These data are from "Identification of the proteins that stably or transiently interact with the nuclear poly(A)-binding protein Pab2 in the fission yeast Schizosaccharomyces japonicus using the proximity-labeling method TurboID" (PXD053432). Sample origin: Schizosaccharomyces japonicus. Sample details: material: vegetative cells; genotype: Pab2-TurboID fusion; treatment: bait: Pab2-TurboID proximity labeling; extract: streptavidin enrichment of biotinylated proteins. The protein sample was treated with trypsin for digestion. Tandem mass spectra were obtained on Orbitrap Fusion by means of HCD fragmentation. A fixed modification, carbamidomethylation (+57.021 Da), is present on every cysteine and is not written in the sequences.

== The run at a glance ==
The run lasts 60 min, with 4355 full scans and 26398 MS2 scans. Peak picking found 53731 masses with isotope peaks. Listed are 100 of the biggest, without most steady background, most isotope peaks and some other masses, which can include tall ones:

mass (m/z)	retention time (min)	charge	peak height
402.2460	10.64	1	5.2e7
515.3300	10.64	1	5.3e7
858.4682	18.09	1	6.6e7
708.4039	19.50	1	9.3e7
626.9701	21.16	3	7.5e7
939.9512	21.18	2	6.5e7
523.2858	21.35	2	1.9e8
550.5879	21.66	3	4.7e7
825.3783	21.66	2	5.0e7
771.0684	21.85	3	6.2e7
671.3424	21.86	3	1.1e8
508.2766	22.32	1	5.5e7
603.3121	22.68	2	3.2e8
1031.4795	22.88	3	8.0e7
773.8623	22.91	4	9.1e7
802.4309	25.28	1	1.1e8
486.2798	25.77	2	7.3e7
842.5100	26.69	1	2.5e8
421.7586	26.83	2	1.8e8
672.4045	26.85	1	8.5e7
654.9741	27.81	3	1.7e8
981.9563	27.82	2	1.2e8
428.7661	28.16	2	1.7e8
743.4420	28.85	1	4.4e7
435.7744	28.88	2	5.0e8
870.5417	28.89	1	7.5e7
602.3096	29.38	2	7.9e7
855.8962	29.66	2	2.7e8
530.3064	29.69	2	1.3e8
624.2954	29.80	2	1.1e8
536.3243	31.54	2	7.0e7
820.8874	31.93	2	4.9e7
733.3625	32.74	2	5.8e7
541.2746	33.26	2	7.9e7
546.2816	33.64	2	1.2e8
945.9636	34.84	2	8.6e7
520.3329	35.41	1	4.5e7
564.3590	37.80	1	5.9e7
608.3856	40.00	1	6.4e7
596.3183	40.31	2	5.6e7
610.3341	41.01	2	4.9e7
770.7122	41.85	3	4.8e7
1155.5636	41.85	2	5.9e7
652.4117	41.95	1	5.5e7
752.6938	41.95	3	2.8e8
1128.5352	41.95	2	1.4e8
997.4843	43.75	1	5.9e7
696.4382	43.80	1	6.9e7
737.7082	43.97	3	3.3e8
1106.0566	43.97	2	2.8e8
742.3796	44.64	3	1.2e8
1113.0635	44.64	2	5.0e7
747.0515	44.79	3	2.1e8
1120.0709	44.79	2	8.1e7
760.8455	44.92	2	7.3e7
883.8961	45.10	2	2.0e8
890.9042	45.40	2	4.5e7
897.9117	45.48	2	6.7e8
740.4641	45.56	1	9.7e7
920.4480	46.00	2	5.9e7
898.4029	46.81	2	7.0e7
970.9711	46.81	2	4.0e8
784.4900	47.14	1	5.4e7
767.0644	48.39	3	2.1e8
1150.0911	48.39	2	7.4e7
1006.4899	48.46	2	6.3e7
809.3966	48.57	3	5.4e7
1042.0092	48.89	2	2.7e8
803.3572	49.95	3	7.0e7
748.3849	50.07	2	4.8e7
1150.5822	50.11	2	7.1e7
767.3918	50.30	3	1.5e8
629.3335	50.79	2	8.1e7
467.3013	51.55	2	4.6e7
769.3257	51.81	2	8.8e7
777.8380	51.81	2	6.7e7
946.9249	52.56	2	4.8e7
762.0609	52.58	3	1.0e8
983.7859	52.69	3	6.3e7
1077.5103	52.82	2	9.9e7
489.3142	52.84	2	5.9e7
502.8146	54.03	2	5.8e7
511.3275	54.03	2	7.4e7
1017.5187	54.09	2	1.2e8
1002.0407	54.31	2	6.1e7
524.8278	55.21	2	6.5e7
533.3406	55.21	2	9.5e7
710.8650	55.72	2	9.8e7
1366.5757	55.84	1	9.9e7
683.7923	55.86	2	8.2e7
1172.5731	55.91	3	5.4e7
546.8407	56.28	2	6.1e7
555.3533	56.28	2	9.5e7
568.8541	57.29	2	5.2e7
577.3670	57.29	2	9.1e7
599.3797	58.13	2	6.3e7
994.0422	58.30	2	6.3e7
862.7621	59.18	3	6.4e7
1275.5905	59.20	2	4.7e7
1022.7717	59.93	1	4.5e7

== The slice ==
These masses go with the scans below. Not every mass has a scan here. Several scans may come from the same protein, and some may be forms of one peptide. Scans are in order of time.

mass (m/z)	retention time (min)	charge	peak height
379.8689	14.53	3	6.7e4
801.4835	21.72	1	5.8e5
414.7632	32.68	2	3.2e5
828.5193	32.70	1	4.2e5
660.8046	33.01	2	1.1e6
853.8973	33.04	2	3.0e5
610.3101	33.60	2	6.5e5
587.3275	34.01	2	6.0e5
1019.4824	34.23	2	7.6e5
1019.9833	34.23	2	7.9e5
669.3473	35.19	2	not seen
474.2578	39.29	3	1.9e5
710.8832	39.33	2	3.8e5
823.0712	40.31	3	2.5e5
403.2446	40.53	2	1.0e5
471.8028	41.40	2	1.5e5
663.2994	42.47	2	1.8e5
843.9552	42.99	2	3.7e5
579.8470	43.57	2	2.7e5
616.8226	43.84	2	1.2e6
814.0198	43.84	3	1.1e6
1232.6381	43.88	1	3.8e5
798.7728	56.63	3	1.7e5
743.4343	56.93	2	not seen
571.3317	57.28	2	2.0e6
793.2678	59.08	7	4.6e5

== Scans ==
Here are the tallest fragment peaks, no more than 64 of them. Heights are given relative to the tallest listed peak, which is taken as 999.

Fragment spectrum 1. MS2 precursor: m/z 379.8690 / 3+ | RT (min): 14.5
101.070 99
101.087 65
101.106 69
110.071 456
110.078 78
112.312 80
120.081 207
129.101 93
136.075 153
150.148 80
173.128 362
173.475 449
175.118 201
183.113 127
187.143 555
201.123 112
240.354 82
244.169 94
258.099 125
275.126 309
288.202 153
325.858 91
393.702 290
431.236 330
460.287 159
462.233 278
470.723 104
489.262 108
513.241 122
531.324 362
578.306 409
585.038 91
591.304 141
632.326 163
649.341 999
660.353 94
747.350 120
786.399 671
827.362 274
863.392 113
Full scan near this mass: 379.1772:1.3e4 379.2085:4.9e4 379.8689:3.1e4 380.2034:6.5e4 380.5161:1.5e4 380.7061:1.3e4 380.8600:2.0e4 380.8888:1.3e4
Peptide call: TIHHAFQQR
Estimated probability: 99%
Also possible: -
From: GTP binding protein (SJAG_01339, B6K0E5)
Identified fragments:
- 649.341: y5+
- 786.399: y6+
- 187.143: a2+
- 110.071: H immonium
- 578.306: y4+
- 431.236: y3+
- 275.126: int(HH)
- 393.702: y6++
- 462.233: y7++
- 120.081: F immonium
- 175.118: y1+
- 489.262: b4+
- 101.070: Q immonium

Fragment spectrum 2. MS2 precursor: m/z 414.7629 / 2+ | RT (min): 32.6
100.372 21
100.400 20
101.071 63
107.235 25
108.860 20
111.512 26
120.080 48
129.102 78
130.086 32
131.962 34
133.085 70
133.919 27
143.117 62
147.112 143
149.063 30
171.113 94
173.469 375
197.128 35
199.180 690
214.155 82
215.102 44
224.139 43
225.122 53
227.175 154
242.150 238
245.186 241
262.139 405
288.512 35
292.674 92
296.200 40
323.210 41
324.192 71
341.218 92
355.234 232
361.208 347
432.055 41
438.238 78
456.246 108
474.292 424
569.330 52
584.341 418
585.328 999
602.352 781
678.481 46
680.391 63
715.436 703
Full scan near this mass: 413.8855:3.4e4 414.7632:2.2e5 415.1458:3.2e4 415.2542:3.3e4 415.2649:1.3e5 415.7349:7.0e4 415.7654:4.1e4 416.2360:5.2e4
Peptide call: LLQLVDK
Estimated probability: 99%
Also possible: -
From: Rho-type GTPase activating protein Rga2 (rga2, B6K214)
Identified fragments:
- 585.328: y5-NH3+
- 602.352: y5+
- 715.436: y6+
- 199.180: a2+
- 474.292: y4+
- 584.341: y5-H2O+
- 262.139: y2+
- 361.208: y3+
- 242.150: int(LQ)
- 355.234: b3+
- 227.175: b2+
- 147.112: y1+
- 456.246: int(QLVD)
- 292.674: y5-H2O++
- 341.218: int(QLV)
- 214.155: int(LQ-CO)
- 129.102: y1-H2O+
- 101.071: Q immonium
- 215.102: int(VD)
- 130.086: y1-NH3+

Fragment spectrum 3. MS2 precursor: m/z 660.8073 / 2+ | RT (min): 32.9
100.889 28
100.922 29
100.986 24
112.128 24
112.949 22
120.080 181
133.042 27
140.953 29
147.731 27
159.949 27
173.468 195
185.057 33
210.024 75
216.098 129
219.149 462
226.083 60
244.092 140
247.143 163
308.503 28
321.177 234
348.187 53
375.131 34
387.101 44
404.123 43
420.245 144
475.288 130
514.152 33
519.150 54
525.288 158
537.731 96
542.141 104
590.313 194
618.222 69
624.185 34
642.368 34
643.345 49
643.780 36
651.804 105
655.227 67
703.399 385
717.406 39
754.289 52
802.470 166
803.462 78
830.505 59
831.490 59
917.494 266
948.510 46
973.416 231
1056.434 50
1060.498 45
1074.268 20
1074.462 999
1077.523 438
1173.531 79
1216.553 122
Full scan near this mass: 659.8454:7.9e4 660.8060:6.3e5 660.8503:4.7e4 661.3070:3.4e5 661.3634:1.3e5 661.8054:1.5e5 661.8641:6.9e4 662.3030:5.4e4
Peptide call: NECDVLDSQLK
Estimated probability: 99%
Also possible: -
From: Fatty acid synthase subunit alpha (fas2, B6K892)
Identified fragments:
- 1077.523: y9+
- 703.399: y6+
- 917.494: y8+
- 590.313: y5+
- 802.470: y7+
- 244.092: b2+
- 475.288: y4+
- 216.098: a2+
- 651.804: p-H2O++
- 618.222: b5+
- 226.083: b2-H2O+
- 519.150: b4+
- 1060.498: y9-NH3+
- 387.101: b3-NH3+
- 404.123: b3+
- 375.131: int(CDV)
- 133.042: C(cam) immonium

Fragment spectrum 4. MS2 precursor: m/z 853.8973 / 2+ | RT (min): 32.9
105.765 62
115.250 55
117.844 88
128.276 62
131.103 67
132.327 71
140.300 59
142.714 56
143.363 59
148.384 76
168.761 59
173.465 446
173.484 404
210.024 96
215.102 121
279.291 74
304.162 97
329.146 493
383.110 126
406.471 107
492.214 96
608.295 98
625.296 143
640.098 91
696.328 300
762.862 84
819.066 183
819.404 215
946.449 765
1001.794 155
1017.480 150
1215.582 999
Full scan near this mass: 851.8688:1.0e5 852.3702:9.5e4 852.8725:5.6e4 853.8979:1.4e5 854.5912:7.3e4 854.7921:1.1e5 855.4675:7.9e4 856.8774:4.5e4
Peptide call: DVNYPTAPSTEIDER
Estimated probability: 90%
Also possible: -
From: Fatty acid synthase subunit alpha (fas2, B6K892)
Identified fragments:
- 1215.582: y11+
- 946.449: y8+
- 329.146: b3+
- 1017.480: y9+
- 215.102: b2+
- 608.295: y11++
- 304.162: y2+
- 492.214: b4+

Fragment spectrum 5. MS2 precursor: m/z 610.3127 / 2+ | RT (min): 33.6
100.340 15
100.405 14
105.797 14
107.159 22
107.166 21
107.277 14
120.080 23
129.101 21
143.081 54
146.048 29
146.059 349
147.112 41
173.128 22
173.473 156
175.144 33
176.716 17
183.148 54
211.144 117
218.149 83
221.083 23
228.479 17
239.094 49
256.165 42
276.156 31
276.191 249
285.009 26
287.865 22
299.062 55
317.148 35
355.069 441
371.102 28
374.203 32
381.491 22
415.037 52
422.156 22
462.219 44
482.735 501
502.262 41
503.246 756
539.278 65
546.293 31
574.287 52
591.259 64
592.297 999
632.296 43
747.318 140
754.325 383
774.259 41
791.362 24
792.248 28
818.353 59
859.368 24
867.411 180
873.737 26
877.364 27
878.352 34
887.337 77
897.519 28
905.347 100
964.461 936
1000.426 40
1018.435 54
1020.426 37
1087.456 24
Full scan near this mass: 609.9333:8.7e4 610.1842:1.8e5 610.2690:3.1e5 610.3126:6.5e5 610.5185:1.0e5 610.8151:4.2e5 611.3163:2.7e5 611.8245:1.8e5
Peptide call: AALPLYEEDAK
Estimated probability: 99%
Also possible: -
From: Eukaryotic translation initiation factor 3 subunit A (tif301, B6K0R9)
Identified fragments:
- 964.461: y8+
- 503.246: int(PLYE)
- 482.735: y8++
- 754.325: y6+
- 867.411: y7+
- 747.318: int(PLYEED)
- 218.149: y2+
- 539.278: y9++
- 591.259: y5+
- 143.081: b2+
- 462.219: y4+
- 632.296: int(PLYEE)
- 256.165: b3+
- 147.112: y1+
- 422.156: int(YEE)
- 129.101: y1-H2O+

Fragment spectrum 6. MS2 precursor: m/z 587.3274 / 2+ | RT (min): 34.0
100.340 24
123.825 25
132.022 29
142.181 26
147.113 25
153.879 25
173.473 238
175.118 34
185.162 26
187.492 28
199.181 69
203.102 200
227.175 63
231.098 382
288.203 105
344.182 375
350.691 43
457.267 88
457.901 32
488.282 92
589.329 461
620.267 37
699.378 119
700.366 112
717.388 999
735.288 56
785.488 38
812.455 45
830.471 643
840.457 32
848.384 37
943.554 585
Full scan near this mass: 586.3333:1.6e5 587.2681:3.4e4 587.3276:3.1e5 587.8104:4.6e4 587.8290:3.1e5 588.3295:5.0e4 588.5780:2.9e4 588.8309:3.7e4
Peptide call: TELIQTAEIR
Estimated probability: 99%
Also possible: -
From: Fatty acid synthase subunit alpha (fas2, B6K892)
Identified fragments:
- 717.388: y6+
- 830.471: y7+
- 943.554: y8+
- 589.329: y5+
- 231.098: b2+
- 344.182: b3+
- 203.102: a2+
- 699.378: y6-H2O+
- 700.366: y6-NH3+
- 288.203: y2+
- 488.282: y4+
- 457.267: b4+
- 199.181: int(LI-CO)
- 227.175: int(LI)
- 812.455: y7-H2O+
- 175.118: y1+

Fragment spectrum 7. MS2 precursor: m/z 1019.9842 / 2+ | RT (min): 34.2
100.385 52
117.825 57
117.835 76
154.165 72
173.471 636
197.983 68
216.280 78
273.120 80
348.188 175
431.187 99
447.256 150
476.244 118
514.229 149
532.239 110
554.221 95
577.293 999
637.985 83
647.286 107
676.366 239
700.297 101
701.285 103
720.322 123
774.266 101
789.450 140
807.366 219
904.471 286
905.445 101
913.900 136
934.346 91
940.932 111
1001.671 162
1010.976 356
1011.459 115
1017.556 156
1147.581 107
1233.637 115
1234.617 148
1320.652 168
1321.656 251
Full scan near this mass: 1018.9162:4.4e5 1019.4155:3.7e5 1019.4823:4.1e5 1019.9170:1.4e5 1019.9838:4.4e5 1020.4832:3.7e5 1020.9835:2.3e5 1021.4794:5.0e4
Peptide call: SASGQTGESSELDLVTQNSK selected as M+1
Estimated probability: 99%
Also possible: -
From: Rho-type GTPase activating protein Rga2 (rga2, B6K214)
Identified fragments:
- 577.293: y5+
- 1010.976: p-NH3++
- 904.471: y8+
- 1321.656: y12+ 13C
- 676.366: y6+
- 348.188: y3+
- 1320.652: y12+
- 1017.556: y9+
- 514.229: b6-H2O+
- 789.450: y7+
- 476.244: y4+
- 1233.637: y11+
- 532.239: b6+
- 701.285: b8-NH3+
- 700.297: b8-H2O+
- 431.187: b5+
- 273.120: int(SGQ)

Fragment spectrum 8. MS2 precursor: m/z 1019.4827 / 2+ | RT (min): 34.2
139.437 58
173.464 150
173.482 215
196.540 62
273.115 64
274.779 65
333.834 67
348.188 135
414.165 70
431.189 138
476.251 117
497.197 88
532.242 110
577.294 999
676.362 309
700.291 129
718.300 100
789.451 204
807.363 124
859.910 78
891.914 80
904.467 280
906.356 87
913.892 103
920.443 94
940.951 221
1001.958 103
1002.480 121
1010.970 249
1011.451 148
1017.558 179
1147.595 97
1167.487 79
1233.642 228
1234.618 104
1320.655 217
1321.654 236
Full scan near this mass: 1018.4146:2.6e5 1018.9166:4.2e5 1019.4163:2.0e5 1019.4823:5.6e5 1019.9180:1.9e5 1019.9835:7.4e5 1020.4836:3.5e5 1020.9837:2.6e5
Peptide call: SASGQTGESSELDLVTQNSK
Estimated probability: 99%
Also possible: -
From: Rho-type GTPase activating protein Rga2 (rga2, B6K214)
Identified fragments:
- 577.294: y5+
- 676.362: y6+
- 904.467: y8+
- 1010.970: p-NH3++
- 1321.654: y12+ 13C
- 1233.642: y11+
- 1320.655: y12+
- 789.451: y7+
- 1017.558: y9+
- 431.189: b5+
- 348.188: y3+
- 700.291: b8-H2O+
- 476.251: y4+
- 532.242: b6+
- 718.300: b8+
- 859.910: y16-NH3++
- 414.165: b5-NH3+

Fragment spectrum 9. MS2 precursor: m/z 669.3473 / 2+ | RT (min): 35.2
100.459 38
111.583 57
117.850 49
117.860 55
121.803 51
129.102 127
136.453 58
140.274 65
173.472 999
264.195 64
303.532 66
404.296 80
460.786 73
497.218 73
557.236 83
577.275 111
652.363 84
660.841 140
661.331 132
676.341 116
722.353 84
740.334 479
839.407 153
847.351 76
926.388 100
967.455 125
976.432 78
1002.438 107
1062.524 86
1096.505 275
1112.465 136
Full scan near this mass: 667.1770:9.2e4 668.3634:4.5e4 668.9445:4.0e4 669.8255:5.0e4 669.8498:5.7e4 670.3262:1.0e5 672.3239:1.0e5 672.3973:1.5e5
Peptide call: KLEQYVAEMAR
Estimated probability: 98%
Also possible: -
From: Fatty acid synthase subunit alpha (fas2, B6K892)
Identified fragments:
- 1096.505: y9+
- 839.407: y7+
- 660.841: p-NH3++
- 967.455: y8+
- 676.341: y6+
- 577.275: y5+

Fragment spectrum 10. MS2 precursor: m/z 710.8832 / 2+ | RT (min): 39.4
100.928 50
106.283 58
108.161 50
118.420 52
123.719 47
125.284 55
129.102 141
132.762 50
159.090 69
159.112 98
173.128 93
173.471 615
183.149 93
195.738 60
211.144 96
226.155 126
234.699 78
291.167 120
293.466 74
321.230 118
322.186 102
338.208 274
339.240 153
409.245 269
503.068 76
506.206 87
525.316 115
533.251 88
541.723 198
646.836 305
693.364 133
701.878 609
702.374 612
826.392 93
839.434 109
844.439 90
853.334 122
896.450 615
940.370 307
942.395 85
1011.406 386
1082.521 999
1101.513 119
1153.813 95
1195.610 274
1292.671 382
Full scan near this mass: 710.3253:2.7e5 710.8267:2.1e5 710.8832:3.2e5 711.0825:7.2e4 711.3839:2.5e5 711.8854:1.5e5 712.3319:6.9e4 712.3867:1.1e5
Peptide call: KPIWGTSVETFR
Estimated probability: 99%
Also possible: -
From: Small acidic protein-like domain-containing protein (tam10, B6JZN1)
Identified fragments:
- 1082.521: y9+
- 896.450: y8+
- 702.374: p-NH3++
- 701.878: p-H2O++
- 1292.671: y11+
- 646.836: y11++
- 1195.610: y10+
- 339.240: b3+
- 226.155: b2+
- 321.230: b3-H2O+
- 525.316: b4+
- 839.434: y7+
- 322.186: y2+
- 211.144: int(PI)
- 183.149: int(PI-CO)
- 533.251: y9-NH3++
- 159.090: W immonium

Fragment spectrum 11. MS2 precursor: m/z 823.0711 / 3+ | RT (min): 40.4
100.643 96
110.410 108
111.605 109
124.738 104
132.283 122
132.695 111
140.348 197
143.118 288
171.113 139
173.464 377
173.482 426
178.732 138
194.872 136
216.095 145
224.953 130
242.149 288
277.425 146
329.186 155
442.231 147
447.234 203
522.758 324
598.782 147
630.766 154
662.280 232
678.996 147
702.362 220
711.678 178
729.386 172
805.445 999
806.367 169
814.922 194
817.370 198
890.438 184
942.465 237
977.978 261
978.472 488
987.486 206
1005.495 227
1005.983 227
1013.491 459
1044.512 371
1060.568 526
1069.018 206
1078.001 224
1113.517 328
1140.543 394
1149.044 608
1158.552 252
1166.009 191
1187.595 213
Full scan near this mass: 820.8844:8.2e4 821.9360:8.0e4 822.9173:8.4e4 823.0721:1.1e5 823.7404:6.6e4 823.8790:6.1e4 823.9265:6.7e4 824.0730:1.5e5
Peptide call: AVAAEAAFDHNVLNGPGSDAIYHK
Estimated probability: 99%
Also possible: -
From: Fatty acid synthase subunit alpha (fas2, B6K892)
Identified fragments:
- 1149.044: y22++
- 978.472: y18++ 13C
- 1013.491: y19++
- 1140.543: y11-H2O+
- 1044.512: y10+
- 1113.517: y21++
- 522.758: y10++
- 143.118: a2+
- 242.149: b3+
- 977.978: y18++
- 1158.552: y11+
- 942.465: y17++
- 1078.001: y20++
- 987.486: y9+
- 1069.018: y20-H2O++
- 447.234: y3+
- 890.438: y8+
- 598.782: b12++
- 442.231: b5+
- 171.113: b2+

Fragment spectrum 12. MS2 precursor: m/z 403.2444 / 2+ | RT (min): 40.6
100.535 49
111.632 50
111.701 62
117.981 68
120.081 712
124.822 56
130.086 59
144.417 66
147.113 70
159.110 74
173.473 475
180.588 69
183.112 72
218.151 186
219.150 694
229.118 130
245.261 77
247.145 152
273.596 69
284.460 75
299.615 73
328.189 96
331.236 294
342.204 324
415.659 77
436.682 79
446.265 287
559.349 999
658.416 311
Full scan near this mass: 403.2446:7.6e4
Peptide call: FVIDLAK
Estimated probability: 98%
Also possible: -
From: Eukaryotic translation initiation factor 3 subunit A (tif301, B6K0R9)
Identified fragments:
- 559.349: y5+
- 120.081: F immonium
- 219.150: a2+
- 342.204: int(IDL)
- 658.416: y6+
- 331.236: y3+
- 446.265: y4+
- 218.151: y2+
- 247.145: b2+
- 229.118: int(ID)
- 328.189: int(VID)
- 147.113: y1+
- 130.086: y1-NH3+

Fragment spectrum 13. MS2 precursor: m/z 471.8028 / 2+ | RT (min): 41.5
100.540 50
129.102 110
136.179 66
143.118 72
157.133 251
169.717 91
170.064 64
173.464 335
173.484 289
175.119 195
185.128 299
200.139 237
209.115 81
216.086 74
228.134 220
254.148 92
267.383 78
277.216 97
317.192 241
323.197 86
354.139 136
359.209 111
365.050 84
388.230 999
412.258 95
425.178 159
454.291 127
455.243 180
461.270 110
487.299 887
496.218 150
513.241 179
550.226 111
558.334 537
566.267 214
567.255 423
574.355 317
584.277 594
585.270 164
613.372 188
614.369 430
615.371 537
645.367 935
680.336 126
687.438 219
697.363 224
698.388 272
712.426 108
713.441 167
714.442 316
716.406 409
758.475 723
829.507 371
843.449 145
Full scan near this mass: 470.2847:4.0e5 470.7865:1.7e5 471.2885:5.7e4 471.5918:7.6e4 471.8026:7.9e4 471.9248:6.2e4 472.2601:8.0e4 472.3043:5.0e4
Peptide call: LAALLNLSK
Estimated probability: 90%
Also possible: -
From: Eukaryotic translation initiation factor 3 subunit A (tif301, B6K0R9)
Identified fragments:
- 758.475: y7+
- 829.507: y8+
- 574.355: y5+
- 185.128: b2+
- 157.133: a2+
- 687.438: y6+
- 129.102: y1-H2O+
- 461.270: y4+
Likely interfering peptide: QNQAAALASAVAAAR [z=3] - y1+ 175.119, y3+ 317.192, y4+ 388.230, y5+ 487.299, b5+ 513.241, y6+ 558.334, b6+ 584.277, y7+ 645.367, b7+ 697.363, y8+ 716.406

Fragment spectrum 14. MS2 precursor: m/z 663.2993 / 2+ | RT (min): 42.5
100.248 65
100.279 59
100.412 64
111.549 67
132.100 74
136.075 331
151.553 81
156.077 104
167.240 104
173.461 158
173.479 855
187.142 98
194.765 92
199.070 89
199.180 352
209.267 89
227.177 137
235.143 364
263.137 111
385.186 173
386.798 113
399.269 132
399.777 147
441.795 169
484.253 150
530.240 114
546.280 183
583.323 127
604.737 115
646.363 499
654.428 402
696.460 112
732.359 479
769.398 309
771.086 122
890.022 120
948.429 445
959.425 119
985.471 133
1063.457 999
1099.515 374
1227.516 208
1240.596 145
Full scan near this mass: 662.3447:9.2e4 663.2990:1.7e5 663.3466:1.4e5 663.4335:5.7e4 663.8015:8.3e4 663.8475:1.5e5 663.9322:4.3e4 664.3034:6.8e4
Peptide call: VYDSEWNWAR
Estimated probability: 90%
Also possible: -
From: Fatty acid synthase subunit alpha (fas2, B6K892)
Identified fragments:
- 1063.457: y8+
- 732.359: y5+
- 948.429: y7+
- 235.143: a2+
- 136.075: Y immonium
- 546.280: y4+
- 263.137: b2+

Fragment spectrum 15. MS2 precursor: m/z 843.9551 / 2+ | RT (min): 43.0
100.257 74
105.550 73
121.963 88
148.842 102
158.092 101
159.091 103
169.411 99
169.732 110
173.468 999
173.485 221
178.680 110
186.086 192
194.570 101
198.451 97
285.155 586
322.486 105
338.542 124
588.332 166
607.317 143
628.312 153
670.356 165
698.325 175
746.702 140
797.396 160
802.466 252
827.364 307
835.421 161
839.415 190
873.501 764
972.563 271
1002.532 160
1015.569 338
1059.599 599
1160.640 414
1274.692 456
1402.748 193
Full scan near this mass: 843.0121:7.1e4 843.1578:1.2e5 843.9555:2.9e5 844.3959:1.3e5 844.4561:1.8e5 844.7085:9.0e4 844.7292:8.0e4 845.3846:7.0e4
Peptide call: NAVQNTSVATIENVVK
Estimated probability: 99%
Also possible: -
From: Eukaryotic translation initiation factor 3 subunit A (tif301, B6K0R9)
Identified fragments:
- 873.501: y8+
- 1059.599: y10+
- 285.155: b3+
- 1274.692: y12+
- 1160.640: y11+
- 972.563: y9+
- 802.466: y7+
- 1402.748: y13+
- 186.086: b2+
- 588.332: y5+
- 158.092: a2+

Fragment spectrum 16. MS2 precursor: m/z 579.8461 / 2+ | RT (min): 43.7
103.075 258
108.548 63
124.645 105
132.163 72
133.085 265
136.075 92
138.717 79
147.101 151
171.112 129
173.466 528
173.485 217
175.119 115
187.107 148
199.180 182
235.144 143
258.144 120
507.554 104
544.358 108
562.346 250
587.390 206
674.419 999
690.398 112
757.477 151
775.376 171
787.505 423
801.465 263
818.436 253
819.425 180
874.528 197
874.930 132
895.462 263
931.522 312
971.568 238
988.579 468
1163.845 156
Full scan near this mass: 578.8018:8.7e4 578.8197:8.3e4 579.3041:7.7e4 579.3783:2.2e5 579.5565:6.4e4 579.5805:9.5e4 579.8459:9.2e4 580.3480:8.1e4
Peptide call: VANSLSSVLLR
Estimated probability: 99%
Also possible: -
From: Eukaryotic translation initiation factor 3 subunit A (tif301, B6K0R9)
Identified fragments:
- 674.419: y6+
- 988.579: y9+
- 787.505: y7+
- 587.390: y5+
- 874.528: y8+
- 171.112: b2+
- 175.119: y1+

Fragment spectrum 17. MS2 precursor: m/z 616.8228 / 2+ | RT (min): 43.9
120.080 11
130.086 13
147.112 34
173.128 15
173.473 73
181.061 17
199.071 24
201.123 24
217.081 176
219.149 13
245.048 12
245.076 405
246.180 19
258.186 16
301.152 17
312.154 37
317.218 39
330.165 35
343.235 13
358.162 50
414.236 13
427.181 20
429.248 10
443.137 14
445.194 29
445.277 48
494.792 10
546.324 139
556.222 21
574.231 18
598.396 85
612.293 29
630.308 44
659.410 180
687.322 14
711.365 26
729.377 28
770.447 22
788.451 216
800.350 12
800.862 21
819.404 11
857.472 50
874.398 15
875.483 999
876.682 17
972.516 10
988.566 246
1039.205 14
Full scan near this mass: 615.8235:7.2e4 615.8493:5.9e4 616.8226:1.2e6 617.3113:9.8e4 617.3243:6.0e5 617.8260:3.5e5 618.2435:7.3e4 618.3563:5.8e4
Peptide call: DEISELTQAVK
Estimated probability: 99%
Also possible: -
From: Rho-type GTPase activating protein Rga2 (rga2, B6K214)
Identified fragments:
- 875.483: y8+
- 245.076: b2+
- 988.566: y9+
- 788.451: y7+
- 659.410: y6+
- 217.081: a2+
- 546.324: y5+
- 857.472: y8-H2O+
- 358.162: b3+
- 445.277: y4+
- 317.218: y3+
- 330.165: a3+
- 147.112: y1+
- 445.194: b4+
- 201.123: int(IS)
- 770.447: y7-H2O+
- 556.222: b5-H2O+
- 427.181: b4-H2O+
- 246.180: y2+
- 574.231: b5+
- 301.152: int(TQA)
- 173.128: int(IS-CO)
- 687.322: b6+
- 414.236: int(LTQA)
- 130.086: y1-NH3+
- 494.792: y9++

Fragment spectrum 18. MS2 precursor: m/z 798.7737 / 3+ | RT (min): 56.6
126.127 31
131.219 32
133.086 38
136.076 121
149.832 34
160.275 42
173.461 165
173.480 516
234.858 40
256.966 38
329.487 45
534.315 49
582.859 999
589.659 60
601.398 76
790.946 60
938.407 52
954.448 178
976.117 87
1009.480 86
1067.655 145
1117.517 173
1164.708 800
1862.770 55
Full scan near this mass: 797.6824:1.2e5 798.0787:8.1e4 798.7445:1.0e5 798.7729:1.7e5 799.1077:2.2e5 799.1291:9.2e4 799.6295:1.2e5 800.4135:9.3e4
Peptide call: LAENPETAQYIPPLQQVILTR
Estimated probability: 90%
Also possible: -
From: Eukaryotic translation initiation factor 3 subunit A (tif301, B6K0R9)
Identified fragments:
- 582.859: y10++
- 1164.708: y10+
- 954.448: b9+
- 1117.517: b10+
- 1067.655: y9+
- 136.076: Y immonium
- 601.398: y5+

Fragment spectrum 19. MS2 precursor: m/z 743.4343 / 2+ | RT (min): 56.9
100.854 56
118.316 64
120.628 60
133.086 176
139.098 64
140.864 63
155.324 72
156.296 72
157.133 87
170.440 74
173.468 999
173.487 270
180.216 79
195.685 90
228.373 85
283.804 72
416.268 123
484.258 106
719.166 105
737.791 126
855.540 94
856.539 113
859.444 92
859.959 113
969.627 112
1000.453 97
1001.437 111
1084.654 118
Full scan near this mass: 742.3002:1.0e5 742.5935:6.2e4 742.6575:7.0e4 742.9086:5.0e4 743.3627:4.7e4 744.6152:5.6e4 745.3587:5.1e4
Peptide call: no reliable match

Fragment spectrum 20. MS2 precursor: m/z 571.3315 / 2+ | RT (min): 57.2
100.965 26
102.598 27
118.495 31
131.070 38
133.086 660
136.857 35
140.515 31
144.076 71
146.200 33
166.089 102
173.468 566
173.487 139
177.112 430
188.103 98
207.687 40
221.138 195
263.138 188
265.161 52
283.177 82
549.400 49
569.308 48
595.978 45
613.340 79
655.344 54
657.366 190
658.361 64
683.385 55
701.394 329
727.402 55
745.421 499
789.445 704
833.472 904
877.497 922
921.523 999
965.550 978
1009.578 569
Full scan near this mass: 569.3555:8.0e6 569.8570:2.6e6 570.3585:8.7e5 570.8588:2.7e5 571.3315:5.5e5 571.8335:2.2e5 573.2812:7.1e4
Peptide call: unknown

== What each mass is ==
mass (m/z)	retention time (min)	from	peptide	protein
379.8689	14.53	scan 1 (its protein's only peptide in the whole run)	TIHHAFQQR	GTP binding protein (B6K0E5) (rests on one peptide)
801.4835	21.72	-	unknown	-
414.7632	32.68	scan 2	LLQLVDK	rga2
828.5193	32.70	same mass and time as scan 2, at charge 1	LLQLVDK	rga2
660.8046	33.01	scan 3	NECDVLDSQLK	fas2
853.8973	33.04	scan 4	DVNYPTAPSTEIDER	fas2
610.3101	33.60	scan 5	AALPLYEEDAK	tif301
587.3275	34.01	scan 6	TELIQTAEIR	fas2
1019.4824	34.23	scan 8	SASGQTGESSELDLVTQNSK	rga2
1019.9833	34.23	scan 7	SASGQTGESSELDLVTQNSK selected as M+1	rga2
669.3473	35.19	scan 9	KLEQYVAEMAR	fas2
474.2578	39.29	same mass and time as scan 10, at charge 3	KPIWGTSVETFR	tam10
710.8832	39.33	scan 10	KPIWGTSVETFR	tam10
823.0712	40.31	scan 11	AVAAEAAFDHNVLNGPGSDAIYHK	fas2
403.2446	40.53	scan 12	FVIDLAK	tif301
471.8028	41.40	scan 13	LAALLNLSK	tif301
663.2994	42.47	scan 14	VYDSEWNWAR	fas2
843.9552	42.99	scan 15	NAVQNTSVATIENVVK	tif301
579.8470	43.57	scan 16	VANSLSSVLLR	tif301
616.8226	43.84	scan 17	DEISELTQAVK	rga2
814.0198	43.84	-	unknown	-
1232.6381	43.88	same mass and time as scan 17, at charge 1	DEISELTQAVK	rga2
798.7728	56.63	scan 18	LAENPETAQYIPPLQQVILTR	tif301
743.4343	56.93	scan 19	unknown	-
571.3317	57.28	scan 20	unknown	-
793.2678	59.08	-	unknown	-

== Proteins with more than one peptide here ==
- Scans 2, 7, 8 and 17: 3 peptides of Rho-type GTPase activating protein Rga2 (rga2, B6K214). These scans cover residues 19-45 and 87-97 of its 1098 residues.
- Scans 3, 4, 6, 9, 11 and 14: 6 peptides of Fatty acid synthase subunit alpha (fas2, B6K892). These scans cover residues 396-405, 487-501, 516-526, 900-909, 911-934 and 1508-1518 of its 1841 residues.
- Scans 5, 12, 13, 15, 16 and 18: 6 peptides of Eukaryotic translation initiation factor 3 subunit A (tif301, B6K0R9). These scans cover residues 77-92, 346-354, 405-425, 441-447, 518-528 and 691-701 of its 937 residues.